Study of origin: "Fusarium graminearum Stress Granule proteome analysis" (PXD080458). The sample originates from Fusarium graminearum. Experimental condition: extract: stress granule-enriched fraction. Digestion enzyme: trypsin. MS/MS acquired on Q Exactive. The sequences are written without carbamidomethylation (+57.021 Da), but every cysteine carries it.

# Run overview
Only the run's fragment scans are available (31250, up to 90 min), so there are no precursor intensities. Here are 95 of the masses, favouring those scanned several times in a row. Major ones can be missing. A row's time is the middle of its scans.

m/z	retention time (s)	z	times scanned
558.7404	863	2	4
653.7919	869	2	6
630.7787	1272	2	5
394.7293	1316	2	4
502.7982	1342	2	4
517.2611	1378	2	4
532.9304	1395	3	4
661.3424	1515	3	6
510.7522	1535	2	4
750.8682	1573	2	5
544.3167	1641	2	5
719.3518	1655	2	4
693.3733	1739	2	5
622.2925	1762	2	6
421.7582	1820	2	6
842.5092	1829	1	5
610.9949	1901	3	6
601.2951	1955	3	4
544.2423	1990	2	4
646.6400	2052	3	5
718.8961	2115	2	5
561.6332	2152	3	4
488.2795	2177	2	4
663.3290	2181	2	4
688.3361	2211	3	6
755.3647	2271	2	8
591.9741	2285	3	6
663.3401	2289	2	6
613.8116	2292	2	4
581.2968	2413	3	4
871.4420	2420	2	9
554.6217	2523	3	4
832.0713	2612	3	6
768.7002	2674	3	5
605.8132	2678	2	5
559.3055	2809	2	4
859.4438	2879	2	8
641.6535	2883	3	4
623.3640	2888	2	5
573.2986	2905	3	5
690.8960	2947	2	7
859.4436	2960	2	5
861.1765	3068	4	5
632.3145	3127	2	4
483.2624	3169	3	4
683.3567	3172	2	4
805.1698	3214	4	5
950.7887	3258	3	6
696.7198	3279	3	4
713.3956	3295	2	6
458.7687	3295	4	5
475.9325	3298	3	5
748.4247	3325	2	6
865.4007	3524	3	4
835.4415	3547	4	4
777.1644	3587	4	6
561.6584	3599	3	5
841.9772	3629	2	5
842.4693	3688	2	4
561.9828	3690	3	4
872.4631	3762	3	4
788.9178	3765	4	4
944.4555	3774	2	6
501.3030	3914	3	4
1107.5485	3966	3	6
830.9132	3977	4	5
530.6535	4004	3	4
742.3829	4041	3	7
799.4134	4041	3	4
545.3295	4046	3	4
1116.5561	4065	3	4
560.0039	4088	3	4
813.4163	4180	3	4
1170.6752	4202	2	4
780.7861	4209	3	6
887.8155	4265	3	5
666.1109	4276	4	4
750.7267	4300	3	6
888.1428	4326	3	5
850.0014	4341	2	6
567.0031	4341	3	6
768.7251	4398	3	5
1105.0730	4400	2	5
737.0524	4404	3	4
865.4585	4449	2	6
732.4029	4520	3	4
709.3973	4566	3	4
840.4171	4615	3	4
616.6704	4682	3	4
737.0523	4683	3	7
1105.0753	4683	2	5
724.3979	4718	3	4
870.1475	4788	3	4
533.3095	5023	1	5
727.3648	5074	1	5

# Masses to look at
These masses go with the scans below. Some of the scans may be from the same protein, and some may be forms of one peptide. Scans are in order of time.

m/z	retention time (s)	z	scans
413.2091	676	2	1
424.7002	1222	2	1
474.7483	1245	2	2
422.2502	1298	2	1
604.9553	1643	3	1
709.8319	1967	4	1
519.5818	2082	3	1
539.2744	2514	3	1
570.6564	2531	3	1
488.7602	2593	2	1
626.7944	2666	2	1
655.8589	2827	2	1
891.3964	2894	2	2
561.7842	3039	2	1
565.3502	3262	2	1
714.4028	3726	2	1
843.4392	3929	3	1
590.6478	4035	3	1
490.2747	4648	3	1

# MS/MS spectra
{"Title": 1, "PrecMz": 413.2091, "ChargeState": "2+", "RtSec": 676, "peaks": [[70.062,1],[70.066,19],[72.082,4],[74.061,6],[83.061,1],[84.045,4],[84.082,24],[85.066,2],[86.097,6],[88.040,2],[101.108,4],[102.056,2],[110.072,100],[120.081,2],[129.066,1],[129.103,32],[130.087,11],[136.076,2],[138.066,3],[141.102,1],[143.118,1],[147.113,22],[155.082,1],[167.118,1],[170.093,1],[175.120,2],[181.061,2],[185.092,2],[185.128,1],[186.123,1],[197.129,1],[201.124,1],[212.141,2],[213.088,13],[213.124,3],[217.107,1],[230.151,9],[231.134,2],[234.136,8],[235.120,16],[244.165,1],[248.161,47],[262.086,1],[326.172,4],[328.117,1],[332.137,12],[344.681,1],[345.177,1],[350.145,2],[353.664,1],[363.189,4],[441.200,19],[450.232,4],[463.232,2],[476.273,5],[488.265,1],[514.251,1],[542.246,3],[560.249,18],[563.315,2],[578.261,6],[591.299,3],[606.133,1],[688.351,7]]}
Annotated peaks: y1 +K at 147.113, y2 +T at 248.161, y3 +D at 363.189, y4 +I at 476.273, y5 +D at 591.299, y6 +P at 688.351, y6(2+) at 344.681, b2 +HP at 235.120, b3 +D at 350.145, b4 +I at 463.232, b5 +D at 578.261, y1-H2O at 129.103, y1-NH3 at 130.087, y2-H2O at 230.151, y2-NH3 at 231.134, y3-H2O at 345.177, b2-H2O at 217.107, b3-H2O at 332.137, b5-H2O at 560.249, PD-CO internal at 185.092, PD internal at 213.088, PDI internal at 326.172, PDID internal at 441.200, PDIDT internal at 542.246, immonium P at 70.066, immonium T at 74.061, immonium K-NH3 at 84.082, immonium L/I at 86.097, immonium D at 88.040, immonium K at 101.108, immonium H at 110.072
Interpretation: HPDIDTK
Estimated confidence: 99%

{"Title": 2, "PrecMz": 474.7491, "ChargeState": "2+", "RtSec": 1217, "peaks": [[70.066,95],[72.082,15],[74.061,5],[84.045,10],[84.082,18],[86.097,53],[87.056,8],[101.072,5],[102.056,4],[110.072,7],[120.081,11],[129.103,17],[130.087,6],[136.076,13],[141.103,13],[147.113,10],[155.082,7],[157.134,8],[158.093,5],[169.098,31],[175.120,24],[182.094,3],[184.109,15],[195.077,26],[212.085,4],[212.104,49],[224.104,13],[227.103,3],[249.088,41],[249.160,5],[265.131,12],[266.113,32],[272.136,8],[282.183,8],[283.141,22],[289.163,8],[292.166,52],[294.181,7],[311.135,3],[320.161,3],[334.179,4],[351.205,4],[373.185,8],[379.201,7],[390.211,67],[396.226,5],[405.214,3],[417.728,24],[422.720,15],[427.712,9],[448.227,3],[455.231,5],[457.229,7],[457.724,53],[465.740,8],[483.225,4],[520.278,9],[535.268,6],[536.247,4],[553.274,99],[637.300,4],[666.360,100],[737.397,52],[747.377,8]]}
Annotated peaks: y1 +R at 175.120, y2 +N at 289.163, y3 +T at 390.211, y4 +Y at 553.274, y5 +L at 666.360, y6 +A at 737.397, y7(2+) +P at 417.728, b2 +NP at 212.104, b3 +A at 283.141, b4 +L at 396.226, y1-NH3 at 158.093, y2-NH3 at 272.136, y3-NH3 at 373.185, y4-H2O at 535.268, y4-NH3 at 536.247, b2-NH3 at 195.077, b3-H2O at 265.131, b3-NH3 at 266.113, b4-NH3 at 379.201, a1 at 87.056, a2 at 184.109, precursor-H2O(2+) at 465.740, PA-CO internal at 141.103, PA internal at 169.098, PAL internal at 282.183, immonium P at 70.066, immonium T at 74.061, immonium L/I at 86.097, immonium Y at 136.076
Interpretation: NPALYTNR
Estimated confidence: 99%

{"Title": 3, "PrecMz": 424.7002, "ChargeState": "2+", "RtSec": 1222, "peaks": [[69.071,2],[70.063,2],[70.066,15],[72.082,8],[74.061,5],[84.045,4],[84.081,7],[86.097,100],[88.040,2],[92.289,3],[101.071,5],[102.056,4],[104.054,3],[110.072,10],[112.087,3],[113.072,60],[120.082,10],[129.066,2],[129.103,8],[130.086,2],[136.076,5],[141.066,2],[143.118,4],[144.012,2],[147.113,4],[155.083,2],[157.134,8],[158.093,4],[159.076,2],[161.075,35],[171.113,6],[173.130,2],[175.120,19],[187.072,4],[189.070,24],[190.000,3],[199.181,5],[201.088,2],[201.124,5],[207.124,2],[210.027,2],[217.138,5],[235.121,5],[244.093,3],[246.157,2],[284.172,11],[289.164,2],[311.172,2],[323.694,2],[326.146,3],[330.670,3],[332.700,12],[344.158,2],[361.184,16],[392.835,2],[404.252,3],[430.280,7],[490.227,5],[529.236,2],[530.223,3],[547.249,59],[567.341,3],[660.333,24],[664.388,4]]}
Annotated peaks: y1 +R at 175.120, y3 +GE at 361.184, y4 +E at 490.227, y5 +G at 547.249, y6 +L at 660.333, y6(2+) at 330.670, b2 +GM at 189.070, y1-NH3 at 158.093, y3-NH3 at 344.158, y5-H2O at 529.236, y5-NH3 at 530.223, a2 at 161.075, LG-CO internal at 143.118, GE-CO internal at 159.076, LG internal at 171.113, GE internal at 187.072, GEG internal at 244.093, immonium E-H2O at 84.045, immonium L/I at 86.097, immonium E at 102.056, immonium M at 104.054, immonium R-NH3 at 112.087
Interpretation: GMLGEGER
Estimated confidence: 99%

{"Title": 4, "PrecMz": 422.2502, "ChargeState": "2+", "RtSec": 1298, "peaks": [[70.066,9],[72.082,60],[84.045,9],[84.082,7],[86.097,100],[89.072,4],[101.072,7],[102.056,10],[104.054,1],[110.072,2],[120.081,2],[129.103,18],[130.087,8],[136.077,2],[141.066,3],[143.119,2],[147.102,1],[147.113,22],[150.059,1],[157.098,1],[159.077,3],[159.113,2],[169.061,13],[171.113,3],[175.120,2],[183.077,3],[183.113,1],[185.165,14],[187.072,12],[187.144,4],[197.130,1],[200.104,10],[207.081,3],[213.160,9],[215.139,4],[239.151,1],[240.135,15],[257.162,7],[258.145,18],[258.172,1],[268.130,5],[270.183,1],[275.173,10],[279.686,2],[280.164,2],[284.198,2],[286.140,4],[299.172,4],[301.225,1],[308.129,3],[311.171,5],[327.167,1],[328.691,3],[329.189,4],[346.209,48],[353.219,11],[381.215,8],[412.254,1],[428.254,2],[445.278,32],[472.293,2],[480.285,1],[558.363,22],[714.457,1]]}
Annotated peaks: y1 +K at 147.113, y2 +Q at 275.173, y3 +A at 346.209, y4 +V at 445.278, y5 +L at 558.363, y5(2+) at 279.686, y7 +GV at 714.457, b2 +EG at 187.072, b3 +V at 286.140, y1-H2O at 129.103, y1-NH3 at 130.087, y2-H2O at 257.162, y4-NH3 at 428.254, b2-H2O at 169.061, b3-H2O at 268.130, b4-H2O at 381.215, b5-H2O at 480.285, a1 at 102.056, a2 at 159.077, a3 at 258.145, VA-CO internal at 143.119, GV internal at 157.098, VA internal at 171.113, VL-CO internal at 185.165, AQ internal at 200.104, VL internal at 213.160, GVL internal at 270.183, LVA internal at 284.198, VAQ internal at 299.172, LVAQ internal at 412.254, immonium V at 72.082, immonium E-H2O at 84.045, immonium K-NH3 at 84.082, immonium L/I at 86.097, immonium Q at 101.072
Interpretation: EGVLVAQK
Estimated confidence: 99%

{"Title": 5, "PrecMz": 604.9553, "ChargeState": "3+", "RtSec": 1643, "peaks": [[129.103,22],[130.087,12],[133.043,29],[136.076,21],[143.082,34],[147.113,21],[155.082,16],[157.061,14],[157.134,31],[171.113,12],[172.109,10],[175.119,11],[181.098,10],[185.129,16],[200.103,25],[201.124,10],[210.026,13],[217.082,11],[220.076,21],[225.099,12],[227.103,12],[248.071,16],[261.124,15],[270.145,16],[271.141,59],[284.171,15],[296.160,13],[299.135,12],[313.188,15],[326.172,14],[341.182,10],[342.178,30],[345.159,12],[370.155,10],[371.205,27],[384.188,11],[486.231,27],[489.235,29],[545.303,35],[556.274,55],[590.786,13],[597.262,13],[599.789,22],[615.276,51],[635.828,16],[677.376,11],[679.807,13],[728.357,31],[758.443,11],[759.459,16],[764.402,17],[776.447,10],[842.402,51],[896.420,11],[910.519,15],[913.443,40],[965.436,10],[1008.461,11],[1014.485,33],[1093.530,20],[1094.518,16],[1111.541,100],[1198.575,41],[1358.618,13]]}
Annotated peaks: y1 +K at 147.113, y2 +H at 284.171, y3 +S at 371.205, y4 +D at 486.231, y5 +E at 615.276, y6 +L at 728.357, y7 +N at 842.402, y8 +A at 913.443, y9 +T at 1014.485, y10 +P at 1111.541, y10(2+) at 556.274, y11(2+) +S at 599.789, y12(2+) +C at 679.807, b2 +AA at 143.082, b3 +Q at 271.141, b4 +A at 342.178, y1-H2O at 129.103, y1-NH3 at 130.087, y5-H2O at 597.262, y5-H2O(2+) at 299.135, y8-NH3 at 896.420, y10-H2O at 1093.530, y10-NH3 at 1094.518, y11-H2O(2+) at 590.786, AL-CO internal at 157.134, AQ-CO internal at 172.109, AL internal at 185.129, AQ internal at 200.103, CS-CO internal at 220.076, SH internal at 225.099, CS internal at 248.071, PTA internal at 270.145, QAL internal at 313.188, ALC internal at 345.159, PTAN internal at 384.188, immonium C(cam) at 133.043
Interpretation: AAQALCSPTANLEDSHK
Estimated confidence: 99%

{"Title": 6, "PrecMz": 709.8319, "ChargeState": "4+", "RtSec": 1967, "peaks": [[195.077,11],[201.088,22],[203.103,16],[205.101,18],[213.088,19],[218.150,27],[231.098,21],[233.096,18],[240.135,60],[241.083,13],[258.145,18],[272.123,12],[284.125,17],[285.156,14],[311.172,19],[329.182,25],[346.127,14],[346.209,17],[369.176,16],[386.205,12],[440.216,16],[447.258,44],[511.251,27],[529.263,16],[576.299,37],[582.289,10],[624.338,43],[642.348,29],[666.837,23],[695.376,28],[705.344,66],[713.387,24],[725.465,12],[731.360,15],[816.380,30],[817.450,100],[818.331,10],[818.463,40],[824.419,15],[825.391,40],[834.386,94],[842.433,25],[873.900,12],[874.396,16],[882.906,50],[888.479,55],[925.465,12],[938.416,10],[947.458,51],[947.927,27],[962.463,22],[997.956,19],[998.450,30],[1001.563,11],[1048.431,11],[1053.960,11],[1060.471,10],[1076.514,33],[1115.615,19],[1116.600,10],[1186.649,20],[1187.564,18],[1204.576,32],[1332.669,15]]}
Annotated peaks: y2 +AK at 218.150, y3 +Q at 346.209, y4 +T at 447.258, y5 +E at 576.299, y6 +E at 705.344, y7 +E at 834.386, y9 +EI at 1076.514, y10 +Q at 1204.576, y11 +K at 1332.669, y11(2+) at 666.837, y12(2+) +E at 731.360, y14(2+) +GM at 825.391, y15(2+) +D at 882.906, y17(2+) +TE at 997.956, b2 +EK at 258.145, b5 +EAA at 529.263, b6 +L at 642.348, b7 +A at 713.387, b8 +E at 842.433, y3-NH3 at 329.182, y7-H2O at 816.380, y15-H2O(2+) at 873.900, y15-NH3(2+) at 874.396, y16-H2O(2+) at 938.416, y18-NH3(2+) at 1053.960, b2-H2O at 240.135, b3-H2O at 369.176, b4-H2O at 440.216, b5-H2O at 511.251, b6-H2O at 624.338, b7-H2O at 695.376, b8-H2O at 824.419, b9-H2O at 925.465, EA internal at 201.088, ET-CO internal at 203.103, ET-H2O internal at 213.088, ET internal at 231.098, EAA internal at 272.123, TED internal at 346.127, EKQ internal at 386.205, y17(2+) iso1 at 998.450
Interpretation: EKEAALAETEDGMEKQEIEEETQAK
Estimated confidence: 99%

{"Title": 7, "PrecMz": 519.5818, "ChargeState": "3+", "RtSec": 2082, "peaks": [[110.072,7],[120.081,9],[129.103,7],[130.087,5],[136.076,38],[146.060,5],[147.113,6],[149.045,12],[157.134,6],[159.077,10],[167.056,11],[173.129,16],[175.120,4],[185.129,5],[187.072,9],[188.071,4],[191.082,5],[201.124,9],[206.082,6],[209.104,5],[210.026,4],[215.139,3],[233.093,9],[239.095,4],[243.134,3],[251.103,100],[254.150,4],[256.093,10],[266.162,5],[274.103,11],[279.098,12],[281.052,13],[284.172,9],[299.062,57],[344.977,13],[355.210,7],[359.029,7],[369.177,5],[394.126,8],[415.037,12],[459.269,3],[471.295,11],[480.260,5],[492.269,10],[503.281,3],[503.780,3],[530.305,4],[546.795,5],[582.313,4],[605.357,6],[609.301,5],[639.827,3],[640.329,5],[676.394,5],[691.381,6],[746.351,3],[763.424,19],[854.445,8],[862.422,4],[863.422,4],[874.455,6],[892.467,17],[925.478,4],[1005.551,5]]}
Annotated peaks: y1 +K at 147.113, y2 +H at 284.172, y3 +A at 355.210, y4 +H at 492.269, y5 +L at 605.357, y6 +A at 676.394, y7 +S at 763.424, y8 +E at 892.467, y9 +L at 1005.551, y9(2+) at 503.281, y10(2+) +S at 546.795, y11(2+) +A at 582.313, y12(2+) +D at 639.827, b2 +DY at 279.098, b3 +D at 394.126, y1-H2O at 129.103, y1-NH3 at 130.087, y2-H2O at 266.162, y8-H2O at 874.455, a2 at 251.103, AL-CO internal at 157.134, AS internal at 159.077, SL-CO internal at 173.129, AL internal at 185.129, DA internal at 187.072, SL internal at 201.124, HA internal at 209.104, LE-CO internal at 215.139, LE internal at 243.134, DAS-H2O internal at 256.093, DAS internal at 274.103, immonium H at 110.072, immonium Y at 136.076, y9(2+) iso1 at 503.780, y12(2+) iso1 at 640.329
Interpretation: DYDASLESALHAHK
Estimated confidence: 99%

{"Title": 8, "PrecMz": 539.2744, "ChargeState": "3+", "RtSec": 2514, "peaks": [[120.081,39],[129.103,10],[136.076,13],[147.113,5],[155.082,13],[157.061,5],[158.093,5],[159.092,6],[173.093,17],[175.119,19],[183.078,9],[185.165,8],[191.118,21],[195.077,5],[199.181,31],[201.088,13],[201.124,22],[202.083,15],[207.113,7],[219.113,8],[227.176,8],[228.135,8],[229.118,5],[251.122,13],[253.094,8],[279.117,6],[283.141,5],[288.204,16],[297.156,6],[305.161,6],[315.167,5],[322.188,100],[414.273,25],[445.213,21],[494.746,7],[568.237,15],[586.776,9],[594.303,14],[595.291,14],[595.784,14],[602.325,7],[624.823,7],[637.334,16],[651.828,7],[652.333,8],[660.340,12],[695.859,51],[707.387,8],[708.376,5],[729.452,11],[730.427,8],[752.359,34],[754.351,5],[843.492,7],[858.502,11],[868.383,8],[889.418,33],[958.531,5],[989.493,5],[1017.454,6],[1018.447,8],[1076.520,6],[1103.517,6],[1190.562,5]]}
Annotated peaks: y1 +R at 175.119, y2 +F at 322.188, y3(2+) +D at 219.113, y5 +TV at 637.334, y6 +D at 752.359, y7 +H at 889.418, y7(2+) at 445.213, y8(2+) +V at 494.746, y10(2+) +NS at 595.291, y11(2+) +I at 651.828, y12(2+) +L at 708.376, b2 +EA at 201.088, y1-NH3 at 158.093, y2-NH3 at 305.161, y10-NH3(2+) at 586.776, b2-H2O at 183.078, a2 at 173.093, LI-CO internal at 199.181, TV internal at 201.124, NS internal at 202.083, LI internal at 227.176, IN internal at 228.135, HD internal at 253.094, INS-H2O internal at 297.156, INS internal at 315.167, immonium F at 120.081, y11(2+) iso1 at 652.333
Interpretation: EALINSVHDTVDFR
Estimated confidence: 99%

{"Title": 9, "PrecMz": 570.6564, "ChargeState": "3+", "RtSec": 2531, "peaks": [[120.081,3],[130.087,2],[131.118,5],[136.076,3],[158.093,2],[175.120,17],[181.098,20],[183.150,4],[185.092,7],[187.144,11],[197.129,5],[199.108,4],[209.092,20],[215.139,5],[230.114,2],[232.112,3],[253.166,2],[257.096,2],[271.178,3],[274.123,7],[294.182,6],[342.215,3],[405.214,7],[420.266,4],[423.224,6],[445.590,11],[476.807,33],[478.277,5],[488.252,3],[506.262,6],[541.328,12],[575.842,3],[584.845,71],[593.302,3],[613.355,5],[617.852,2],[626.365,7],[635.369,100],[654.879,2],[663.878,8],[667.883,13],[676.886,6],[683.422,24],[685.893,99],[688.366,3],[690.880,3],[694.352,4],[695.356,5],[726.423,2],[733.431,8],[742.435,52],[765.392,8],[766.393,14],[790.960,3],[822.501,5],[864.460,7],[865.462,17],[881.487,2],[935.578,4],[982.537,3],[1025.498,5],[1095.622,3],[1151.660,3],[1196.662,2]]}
Annotated peaks: y1 +R at 175.120, y6 at 683.422, y6(2+) at 342.215, y7(2+) +R at 420.266, y8(2+) +L at 476.807, y9(2+) +E at 541.328, y10(2+) +S at 584.845, y11(2+) +T at 635.369, y12(2+) +T at 685.893, y13(2+) +L at 742.435, y14(2+) +P at 790.960, y1-NH3 at 158.093, y2-NH3 at 271.178, y7-NH3 at 822.501, y8-NH3 at 935.578, y10-NH3 at 1151.660, y10-H2O(2+) at 575.842, y11-H2O(2+) at 626.365, y12-H2O(2+) at 676.886, y13-H2O(2+) at 733.431, b2-H2O at 209.092, b4-H2O at 423.224, a2 at 199.108, LT-CO internal at 187.144, LT-H2O internal at 197.129, LT internal at 215.139
Interpretation: EPLTTSELRPNLALR
Estimated confidence: 99%

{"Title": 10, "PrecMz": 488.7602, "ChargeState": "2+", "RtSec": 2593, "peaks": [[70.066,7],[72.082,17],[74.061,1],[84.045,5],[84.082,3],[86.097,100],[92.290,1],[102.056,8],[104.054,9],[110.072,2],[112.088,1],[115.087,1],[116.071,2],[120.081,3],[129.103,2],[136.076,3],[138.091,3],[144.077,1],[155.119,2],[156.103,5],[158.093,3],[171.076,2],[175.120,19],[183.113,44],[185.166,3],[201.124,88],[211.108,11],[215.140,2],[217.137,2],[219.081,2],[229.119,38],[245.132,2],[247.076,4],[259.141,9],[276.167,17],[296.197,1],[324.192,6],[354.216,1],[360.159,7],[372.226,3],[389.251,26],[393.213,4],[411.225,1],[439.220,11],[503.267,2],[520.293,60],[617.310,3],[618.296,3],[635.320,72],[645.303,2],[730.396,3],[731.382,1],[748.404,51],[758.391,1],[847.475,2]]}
Annotated peaks: y1 +R at 175.120, y2 +T at 276.167, y3 +L at 389.251, y4 +M at 520.293, y5 +D at 635.320, y6 +L at 748.404, y7 +V at 847.475, b2 +EV at 229.119, y1-NH3 at 158.093, y2-NH3 at 259.141, y3-NH3 at 372.226, y4-NH3 at 503.267, y5-H2O at 617.310, y5-NH3 at 618.296, y6-H2O at 730.396, y6-NH3 at 731.382, b2-H2O at 211.108, b3-H2O at 324.192, b4-H2O at 439.220, a1 at 102.056, a2 at 201.124, LT internal at 215.140, ML-CO internal at 217.137, DM-CO internal at 219.081, ML internal at 245.132, DM internal at 247.076, LDM internal at 360.159, immonium V at 72.082, immonium T at 74.061, immonium E-H2O at 84.045, immonium L/I at 86.097, immonium M at 104.054, immonium R-NH3 at 112.088
Interpretation: EVLDMLTR
Estimated confidence: 99%

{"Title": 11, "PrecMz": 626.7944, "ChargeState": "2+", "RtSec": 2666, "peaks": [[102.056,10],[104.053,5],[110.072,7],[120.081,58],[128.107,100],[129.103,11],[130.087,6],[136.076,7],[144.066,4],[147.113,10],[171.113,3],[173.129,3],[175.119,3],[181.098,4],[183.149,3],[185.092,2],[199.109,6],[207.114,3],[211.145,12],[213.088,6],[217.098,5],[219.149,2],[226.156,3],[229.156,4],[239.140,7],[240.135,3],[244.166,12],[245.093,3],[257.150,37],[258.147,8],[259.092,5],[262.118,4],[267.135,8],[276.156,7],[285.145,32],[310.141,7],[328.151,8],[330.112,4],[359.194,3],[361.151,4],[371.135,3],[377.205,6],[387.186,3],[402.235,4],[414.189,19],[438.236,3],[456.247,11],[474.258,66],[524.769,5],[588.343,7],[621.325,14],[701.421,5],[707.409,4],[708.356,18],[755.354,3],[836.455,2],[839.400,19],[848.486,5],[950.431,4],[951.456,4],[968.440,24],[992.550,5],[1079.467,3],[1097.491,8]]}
Annotated peaks: none
Interpretation: unidentified

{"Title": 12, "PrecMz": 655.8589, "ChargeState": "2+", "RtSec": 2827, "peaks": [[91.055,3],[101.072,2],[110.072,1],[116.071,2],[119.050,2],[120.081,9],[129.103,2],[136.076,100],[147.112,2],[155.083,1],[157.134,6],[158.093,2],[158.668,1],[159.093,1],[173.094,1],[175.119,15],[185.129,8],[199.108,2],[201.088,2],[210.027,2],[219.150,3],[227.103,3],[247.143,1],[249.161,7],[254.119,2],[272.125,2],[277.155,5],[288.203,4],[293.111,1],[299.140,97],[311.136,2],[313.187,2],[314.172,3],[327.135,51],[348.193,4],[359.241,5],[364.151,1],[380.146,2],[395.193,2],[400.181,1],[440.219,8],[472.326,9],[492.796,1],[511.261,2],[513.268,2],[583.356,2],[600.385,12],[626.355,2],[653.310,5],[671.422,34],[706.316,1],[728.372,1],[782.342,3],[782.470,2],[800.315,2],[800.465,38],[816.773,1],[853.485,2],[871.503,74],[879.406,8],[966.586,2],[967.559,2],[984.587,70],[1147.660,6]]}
Annotated peaks: y1 +R at 175.119, y2 +L at 288.203, y3 +A at 359.241, y4 +L at 472.326, y5 +Q at 600.385, y6 +A at 671.422, y7 +E at 800.465, y8 +A at 871.503, y9 +L at 984.587, y9(2+) at 492.796, y10 +Y at 1147.660, b2 +YY at 327.135, b3 +L at 440.219, b4 +A at 511.261, y1-NH3 at 158.093, y5-NH3 at 583.356, y8-H2O at 853.485, y9-NH3 at 967.559, a2 at 299.140, LA-CO internal at 157.134, AE-CO internal at 173.094, LA internal at 185.129, AE internal at 201.088, YL-CO internal at 249.161, AEA internal at 272.125, YL internal at 277.155, AQL internal at 313.187, LAE internal at 314.172, YLA internal at 348.193, AEAQ internal at 400.181, immonium Q at 101.072, immonium Y at 136.076
Interpretation: YYLAEAQLALR
Estimated confidence: 99%

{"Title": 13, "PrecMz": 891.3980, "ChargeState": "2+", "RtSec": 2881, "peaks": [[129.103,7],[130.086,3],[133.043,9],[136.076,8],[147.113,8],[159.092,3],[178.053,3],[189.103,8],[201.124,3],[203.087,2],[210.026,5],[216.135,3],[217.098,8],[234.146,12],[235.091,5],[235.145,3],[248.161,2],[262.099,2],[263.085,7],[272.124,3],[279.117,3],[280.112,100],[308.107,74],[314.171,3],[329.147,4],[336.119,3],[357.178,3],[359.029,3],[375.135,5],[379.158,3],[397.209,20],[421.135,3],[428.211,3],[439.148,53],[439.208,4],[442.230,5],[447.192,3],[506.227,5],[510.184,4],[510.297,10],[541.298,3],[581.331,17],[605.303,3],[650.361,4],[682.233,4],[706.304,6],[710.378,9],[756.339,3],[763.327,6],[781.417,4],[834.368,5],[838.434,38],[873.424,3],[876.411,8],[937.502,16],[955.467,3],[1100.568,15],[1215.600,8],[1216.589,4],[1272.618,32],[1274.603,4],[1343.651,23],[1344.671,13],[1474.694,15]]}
Annotated peaks: y1 +K at 147.113, y2 +S at 234.146, y3 +Y at 397.209, y4 +L at 510.297, y5 +A at 581.331, y6 +E at 710.378, y7 +A at 781.417, y8 +G at 838.434, y9 +V at 937.502, y10 +Y at 1100.568, y11 +D at 1215.600, y12 +G at 1272.618, y13 +A at 1343.651, y14 +M at 1474.694, b2 +CF at 308.107, b3 +M at 439.148, b4 +A at 510.184, b6 +GD at 682.233, y1-H2O at 129.103, y1-NH3 at 130.086, y2-H2O at 216.135, b3-H2O at 421.135, a1 at 133.043, a2 at 280.112, MA internal at 203.087, AEA internal at 272.124, FM internal at 279.117, EAL internal at 314.171, GAEA internal at 329.147, GDY internal at 336.119, VGAE internal at 357.178, MAGD internal at 375.135, immonium Y at 136.076
Interpretation: CFMAGDYVGAEALYSK
Estimated confidence: 99%

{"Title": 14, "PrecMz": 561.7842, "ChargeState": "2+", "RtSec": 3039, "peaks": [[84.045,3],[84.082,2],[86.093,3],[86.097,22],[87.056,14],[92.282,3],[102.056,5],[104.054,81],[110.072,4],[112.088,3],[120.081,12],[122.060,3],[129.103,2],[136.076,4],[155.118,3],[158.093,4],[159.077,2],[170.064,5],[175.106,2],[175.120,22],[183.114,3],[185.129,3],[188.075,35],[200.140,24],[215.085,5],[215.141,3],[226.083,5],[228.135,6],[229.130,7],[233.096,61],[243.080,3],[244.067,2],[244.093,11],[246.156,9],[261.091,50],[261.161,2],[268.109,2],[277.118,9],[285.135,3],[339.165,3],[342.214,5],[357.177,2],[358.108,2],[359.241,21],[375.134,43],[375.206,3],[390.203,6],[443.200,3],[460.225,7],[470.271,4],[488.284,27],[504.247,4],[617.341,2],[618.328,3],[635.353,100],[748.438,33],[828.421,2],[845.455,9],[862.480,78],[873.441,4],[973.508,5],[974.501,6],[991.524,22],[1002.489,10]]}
Annotated peaks: y1 +R at 175.120, y2 +A at 246.156, y3 +I at 359.241, y4 +E at 488.284, y5 +F at 635.353, y6 +I at 748.438, y7 +N at 862.480, y8 +E at 991.524, b2 +ME at 261.091, b3 +N at 375.134, y1-NH3 at 158.093, y2-NH3 at 229.130, y3-NH3 at 342.214, y4-H2O at 470.271, y5-H2O at 617.341, y5-NH3 at 618.328, y7-NH3 at 845.455, y8-H2O at 973.508, y8-NH3 at 974.501, b2-H2O at 243.080, b3-NH3 at 358.108, a2 at 233.096, IA internal at 185.129, NI-CO internal at 200.140, EN-H2O internal at 226.083, NI internal at 228.135, EN internal at 244.093, IF internal at 261.161, FE internal at 277.118, ENI-H2O internal at 339.165, ENI internal at 357.177, NIF internal at 375.206, IFE internal at 390.203, ENIF internal at 504.247, immonium E-H2O at 84.045, immonium L/I at 86.097, immonium N at 87.056, immonium E at 102.056, immonium M at 104.054, immonium R-NH3 at 112.088, immonium F at 120.081
Interpretation: MENIFEIAR
Estimated confidence: 99%

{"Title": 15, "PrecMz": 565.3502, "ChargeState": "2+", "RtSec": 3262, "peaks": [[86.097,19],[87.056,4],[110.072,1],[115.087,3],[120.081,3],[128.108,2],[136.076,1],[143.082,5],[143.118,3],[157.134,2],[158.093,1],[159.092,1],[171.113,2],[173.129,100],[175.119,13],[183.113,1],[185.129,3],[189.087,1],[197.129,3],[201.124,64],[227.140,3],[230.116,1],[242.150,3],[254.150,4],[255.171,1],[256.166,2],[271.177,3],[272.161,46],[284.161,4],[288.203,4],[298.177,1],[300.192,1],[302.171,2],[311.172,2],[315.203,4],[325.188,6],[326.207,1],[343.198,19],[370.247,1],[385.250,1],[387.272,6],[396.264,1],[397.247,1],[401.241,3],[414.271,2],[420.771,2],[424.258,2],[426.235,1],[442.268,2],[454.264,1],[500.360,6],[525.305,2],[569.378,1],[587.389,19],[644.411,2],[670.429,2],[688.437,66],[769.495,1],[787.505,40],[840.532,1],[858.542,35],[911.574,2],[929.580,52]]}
Annotated peaks: y1 +R at 175.119, y2 +L at 288.203, y3 +V at 387.272, y4 +L at 500.360, y5 +S at 587.389, y6 +T at 688.437, y7 +V at 787.505, y8 +A at 858.542, y9 +A at 929.580, b2 +SL at 201.124, b3 +A at 272.161, b4 +A at 343.198, b5 +V at 442.268, y1-NH3 at 158.093, y2-NH3 at 271.177, y3-NH3 at 370.247, y5-H2O at 569.378, y6-H2O at 670.429, y7-H2O at 769.495, y7-H2O(2+) at 385.250, y8-H2O at 840.532, y8-H2O(2+) at 420.771, y9-H2O at 911.574, b2-H2O at 183.113, b3-H2O at 254.150, b4-H2O at 325.188, b5-H2O at 424.258, b6-H2O at 525.305, a2 at 173.129, a4 at 315.203, a5 at 414.271, AA-CO internal at 115.087, AA internal at 143.082, AV-CO internal at 143.118, LA-CO internal at 157.134, AV internal at 171.113, LA internal at 185.129, TS internal at 189.087, AAV internal at 242.150, LAA internal at 256.166, TSL-H2O internal at 284.161, SLV internal at 300.192, TSL internal at 302.171, VTSL internal at 401.241, immonium L/I at 86.097
Interpretation: SLAAVTSLVLR
Estimated confidence: 99%

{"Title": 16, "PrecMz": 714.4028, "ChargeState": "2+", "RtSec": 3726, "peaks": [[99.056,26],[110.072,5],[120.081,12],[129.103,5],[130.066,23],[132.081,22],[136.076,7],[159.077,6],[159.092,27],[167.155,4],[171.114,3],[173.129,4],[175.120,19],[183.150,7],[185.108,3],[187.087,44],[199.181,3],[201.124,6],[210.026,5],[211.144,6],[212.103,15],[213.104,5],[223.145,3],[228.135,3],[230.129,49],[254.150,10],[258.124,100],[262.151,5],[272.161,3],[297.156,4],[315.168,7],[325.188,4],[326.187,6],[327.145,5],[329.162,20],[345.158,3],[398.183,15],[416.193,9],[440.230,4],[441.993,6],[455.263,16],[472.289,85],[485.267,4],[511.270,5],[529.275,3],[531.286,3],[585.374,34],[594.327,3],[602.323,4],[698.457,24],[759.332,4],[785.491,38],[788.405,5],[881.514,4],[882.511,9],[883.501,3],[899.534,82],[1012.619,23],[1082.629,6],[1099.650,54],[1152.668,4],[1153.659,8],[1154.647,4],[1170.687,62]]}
Annotated peaks: y1 +R at 175.120, y2 +S at 262.151, y4 +PL at 472.289, y5 +L at 585.374, y6 +L at 698.457, y7 +S at 785.491, y8 +N at 899.534, y9 +L at 1012.619, y10 +S at 1099.650, y11 +A at 1170.687, b2 +AW at 258.124, b3 +A at 329.162, b4 +S at 416.193, b5 +L at 529.275, y4-NH3 at 455.263, y8-NH3 at 882.511, y10-NH3 at 1082.629, y11-H2O at 1152.668, y11-NH3 at 1153.659, b4-H2O at 398.183, b5-H2O at 511.270, a2 at 230.129, AS internal at 159.077, SL-CO internal at 173.129, LP-CO internal at 183.150, SL internal at 201.124, LP internal at 211.144, LN internal at 228.135, ASL-H2O internal at 254.150, ASL internal at 272.161, SLN-H2O internal at 297.156, SLN internal at 315.168, WAS-H2O internal at 327.145, WAS internal at 345.158, immonium W at 159.092
Interpretation: AWASLNSLLPLSR
Estimated confidence: 99%

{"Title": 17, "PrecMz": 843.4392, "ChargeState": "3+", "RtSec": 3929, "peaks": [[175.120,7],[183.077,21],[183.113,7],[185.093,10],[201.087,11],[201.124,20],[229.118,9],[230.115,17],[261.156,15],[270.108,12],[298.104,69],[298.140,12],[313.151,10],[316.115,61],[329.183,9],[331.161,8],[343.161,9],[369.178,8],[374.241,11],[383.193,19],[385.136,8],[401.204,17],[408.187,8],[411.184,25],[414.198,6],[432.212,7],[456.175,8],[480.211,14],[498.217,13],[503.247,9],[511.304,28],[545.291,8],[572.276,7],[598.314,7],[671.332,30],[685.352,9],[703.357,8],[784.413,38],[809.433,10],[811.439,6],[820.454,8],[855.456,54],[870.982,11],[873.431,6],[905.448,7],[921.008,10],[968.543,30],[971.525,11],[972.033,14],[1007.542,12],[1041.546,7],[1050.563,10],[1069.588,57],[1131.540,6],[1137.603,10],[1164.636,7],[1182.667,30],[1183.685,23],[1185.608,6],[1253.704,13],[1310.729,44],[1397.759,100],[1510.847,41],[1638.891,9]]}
Annotated peaks: y2 +NK at 261.156, y3 +I at 374.241, y4 +H at 511.304, y5 +C at 671.332, y6 +L at 784.413, y7 +A at 855.456, y8 +L at 968.543, y9 +T at 1069.588, y10 +L at 1182.667, y11 +A at 1253.704, y12 +G at 1310.729, y13 +S at 1397.759, y14 +I at 1510.847, y15 +Q at 1638.891, y17(2+) +TT at 921.008, y18(2+) +T at 971.525, y20(2+) +SA at 1050.563, y22(2+) +DL at 1164.636, b2 +EA at 201.087, b3 +D at 316.115, b11 at 1131.540, y15-NH3(2+) at 811.439, y20-H2O(2+) at 1041.546, b2-H2O at 183.077, b3-H2O at 298.104, b4-H2O at 411.184, b5-H2O at 498.217, LS-H2O internal at 183.113, LS internal at 201.124, DL internal at 229.118, TQ internal at 230.115, TTQ-H2O internal at 313.151, QIS internal at 329.183, TTQ internal at 331.161, TTTQ internal at 432.212, y18(2+) iso1 at 972.033
Interpretation: EADLSATTTQISGALTLALCHINK
Estimated confidence: 99%

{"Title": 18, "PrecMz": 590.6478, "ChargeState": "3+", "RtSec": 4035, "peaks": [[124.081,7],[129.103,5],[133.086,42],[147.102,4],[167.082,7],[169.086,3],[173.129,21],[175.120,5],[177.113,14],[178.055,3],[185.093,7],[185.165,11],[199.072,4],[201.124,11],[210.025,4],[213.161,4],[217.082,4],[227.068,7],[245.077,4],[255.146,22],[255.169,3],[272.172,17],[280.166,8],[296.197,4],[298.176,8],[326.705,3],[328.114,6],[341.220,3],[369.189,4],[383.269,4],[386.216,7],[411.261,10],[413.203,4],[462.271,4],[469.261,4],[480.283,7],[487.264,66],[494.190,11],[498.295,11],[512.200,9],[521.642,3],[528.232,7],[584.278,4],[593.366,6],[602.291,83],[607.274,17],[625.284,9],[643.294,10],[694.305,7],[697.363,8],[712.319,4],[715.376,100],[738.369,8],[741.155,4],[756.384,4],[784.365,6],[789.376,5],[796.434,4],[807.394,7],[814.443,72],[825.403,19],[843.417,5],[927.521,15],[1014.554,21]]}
Annotated peaks: y1 +R at 175.120, y2 +P at 272.172, y3 +N at 386.216, y4 +T at 487.264, y5 +D at 602.291, y6 +L at 715.376, y7 +V at 814.443, y8 +I at 927.521, y9 +S at 1014.554, b2 +ED at 245.077, b6 at 643.294, b7 +L at 756.384, b8 +S at 843.417, y2-NH3 at 255.146, y3-NH3 at 369.189, y5-H2O at 584.278, y6-H2O at 697.363, y7-H2O at 796.434, b2-H2O at 227.068, b3-H2O at 328.114, b5-H2O at 512.200, b6-H2O at 625.284, b7-H2O at 738.369, b8-H2O at 825.403, a2 at 217.082, PS-H2O internal at 167.082, SL-CO internal at 173.129, PS internal at 185.093, IV-CO internal at 185.165, SL internal at 201.124, IV internal at 213.161, PSL-H2O internal at 280.166, PSL internal at 298.176, PSLL internal at 411.261, PSLLS internal at 498.295
Interpretation: EDTPSLLSIVLDTNPR
Estimated confidence: 99%

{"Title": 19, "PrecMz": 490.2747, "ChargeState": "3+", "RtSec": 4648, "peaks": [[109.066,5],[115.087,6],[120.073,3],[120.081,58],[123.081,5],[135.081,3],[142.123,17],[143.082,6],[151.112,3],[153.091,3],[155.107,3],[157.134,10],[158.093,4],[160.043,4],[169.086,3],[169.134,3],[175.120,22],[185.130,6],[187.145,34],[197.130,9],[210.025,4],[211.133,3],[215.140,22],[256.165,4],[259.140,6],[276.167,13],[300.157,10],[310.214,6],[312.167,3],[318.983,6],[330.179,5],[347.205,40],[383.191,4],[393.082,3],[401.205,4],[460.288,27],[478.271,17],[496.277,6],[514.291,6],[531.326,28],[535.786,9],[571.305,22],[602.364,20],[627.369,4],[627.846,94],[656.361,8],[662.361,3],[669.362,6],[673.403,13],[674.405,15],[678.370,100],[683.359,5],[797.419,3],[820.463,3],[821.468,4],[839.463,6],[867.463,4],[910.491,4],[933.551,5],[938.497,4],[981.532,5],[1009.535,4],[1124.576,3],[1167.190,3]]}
Annotated peaks: none
Interpretation: no reliable match

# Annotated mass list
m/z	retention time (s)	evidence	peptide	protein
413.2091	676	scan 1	HPDIDTK	Plectin/eS10 N-terminal domain-containing protein (A0A4U9FGW5)
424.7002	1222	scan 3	GMLGEGER	Plectin/eS10 N-terminal domain-containing protein (A0A4U9FGW5)
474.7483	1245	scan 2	NPALYTNR	peptidylprolyl isomerase (A0A4E9EIY4)
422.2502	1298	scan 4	EGVLVAQK	Plectin/eS10 N-terminal domain-containing protein (A0A4U9FGW5)
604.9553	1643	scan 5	AAQALCSPTANLEDSHK	General transcription and DNA repair factor IIH subunit TFB4 (A0A2H3H1U5)
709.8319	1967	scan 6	EKEAALAETEDGMEKQEIEEETQAK	peptidylprolyl isomerase (A0A4E9EIY4)
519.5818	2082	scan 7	DYDASLESALHAHK	peptidylprolyl isomerase (A0A4E9EIY4)
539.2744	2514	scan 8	EALINSVHDTVDFR	General transcription and DNA repair factor IIH subunit TFB4 (A0A2H3H1U5)
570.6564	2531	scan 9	EPLTTSELRPNLALR	peptidylprolyl isomerase (A0A4E9EIY4)
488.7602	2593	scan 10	EVLDMLTR	peptidylprolyl isomerase (A0A4E9EIY4)
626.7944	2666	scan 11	no label	-
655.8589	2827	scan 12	YYLAEAQLALR	peptidylprolyl isomerase (A0A4E9EIY4)
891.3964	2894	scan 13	CFMAGDYVGAEALYSK	peptidylprolyl isomerase (A0A4E9EIY4)
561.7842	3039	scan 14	MENIFEIAR	peptidylprolyl isomerase (A0A4E9EIY4)
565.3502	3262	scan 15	SLAAVTSLVLR	peptidylprolyl isomerase (A0A4E9EIY4)
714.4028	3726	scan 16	AWASLNSLLPLSR	General transcription and DNA repair factor IIH subunit TFB4 (A0A2H3H1U5)
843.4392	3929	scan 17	EADLSATTTQISGALTLALCHINK	General transcription and DNA repair factor IIH subunit TFB4 (A0A2H3H1U5)
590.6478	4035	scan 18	EDTPSLLSIVLDTNPR	General transcription and DNA repair factor IIH subunit TFB4 (A0A2H3H1U5)
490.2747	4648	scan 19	no label	-

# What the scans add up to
- Scans 1, 3 and 4: 3 peptides of Plectin/eS10 N-terminal domain-containing protein (FUG_LOCUS356260, A0A4U9FGW5, Gibberella zeae). These scans cover residues 22-29, 36-42 and 107-114 of its 169 residues.
- Scans 2, 6, 7, 9, 10, 12, 13, 14 and 15: 9 peptides of peptidylprolyl isomerase (FUG_LOCUS511554, A0A4E9EIY4, Gibberella zeae). These scans cover residues 679-694, 702-709, 741-765, 774-784, 807-839, 843-851 and 905-919 of its 938 residues.
- Scans 5, 8, 16, 17 and 18: 5 peptides of General transcription and DNA repair factor IIH subunit TFB4 (FUG_LOCUS474715, A0A2H3H1U5, Gibberella zeae). These scans cover residues 16-44, 131-171 and 263-276 of its 355 residues.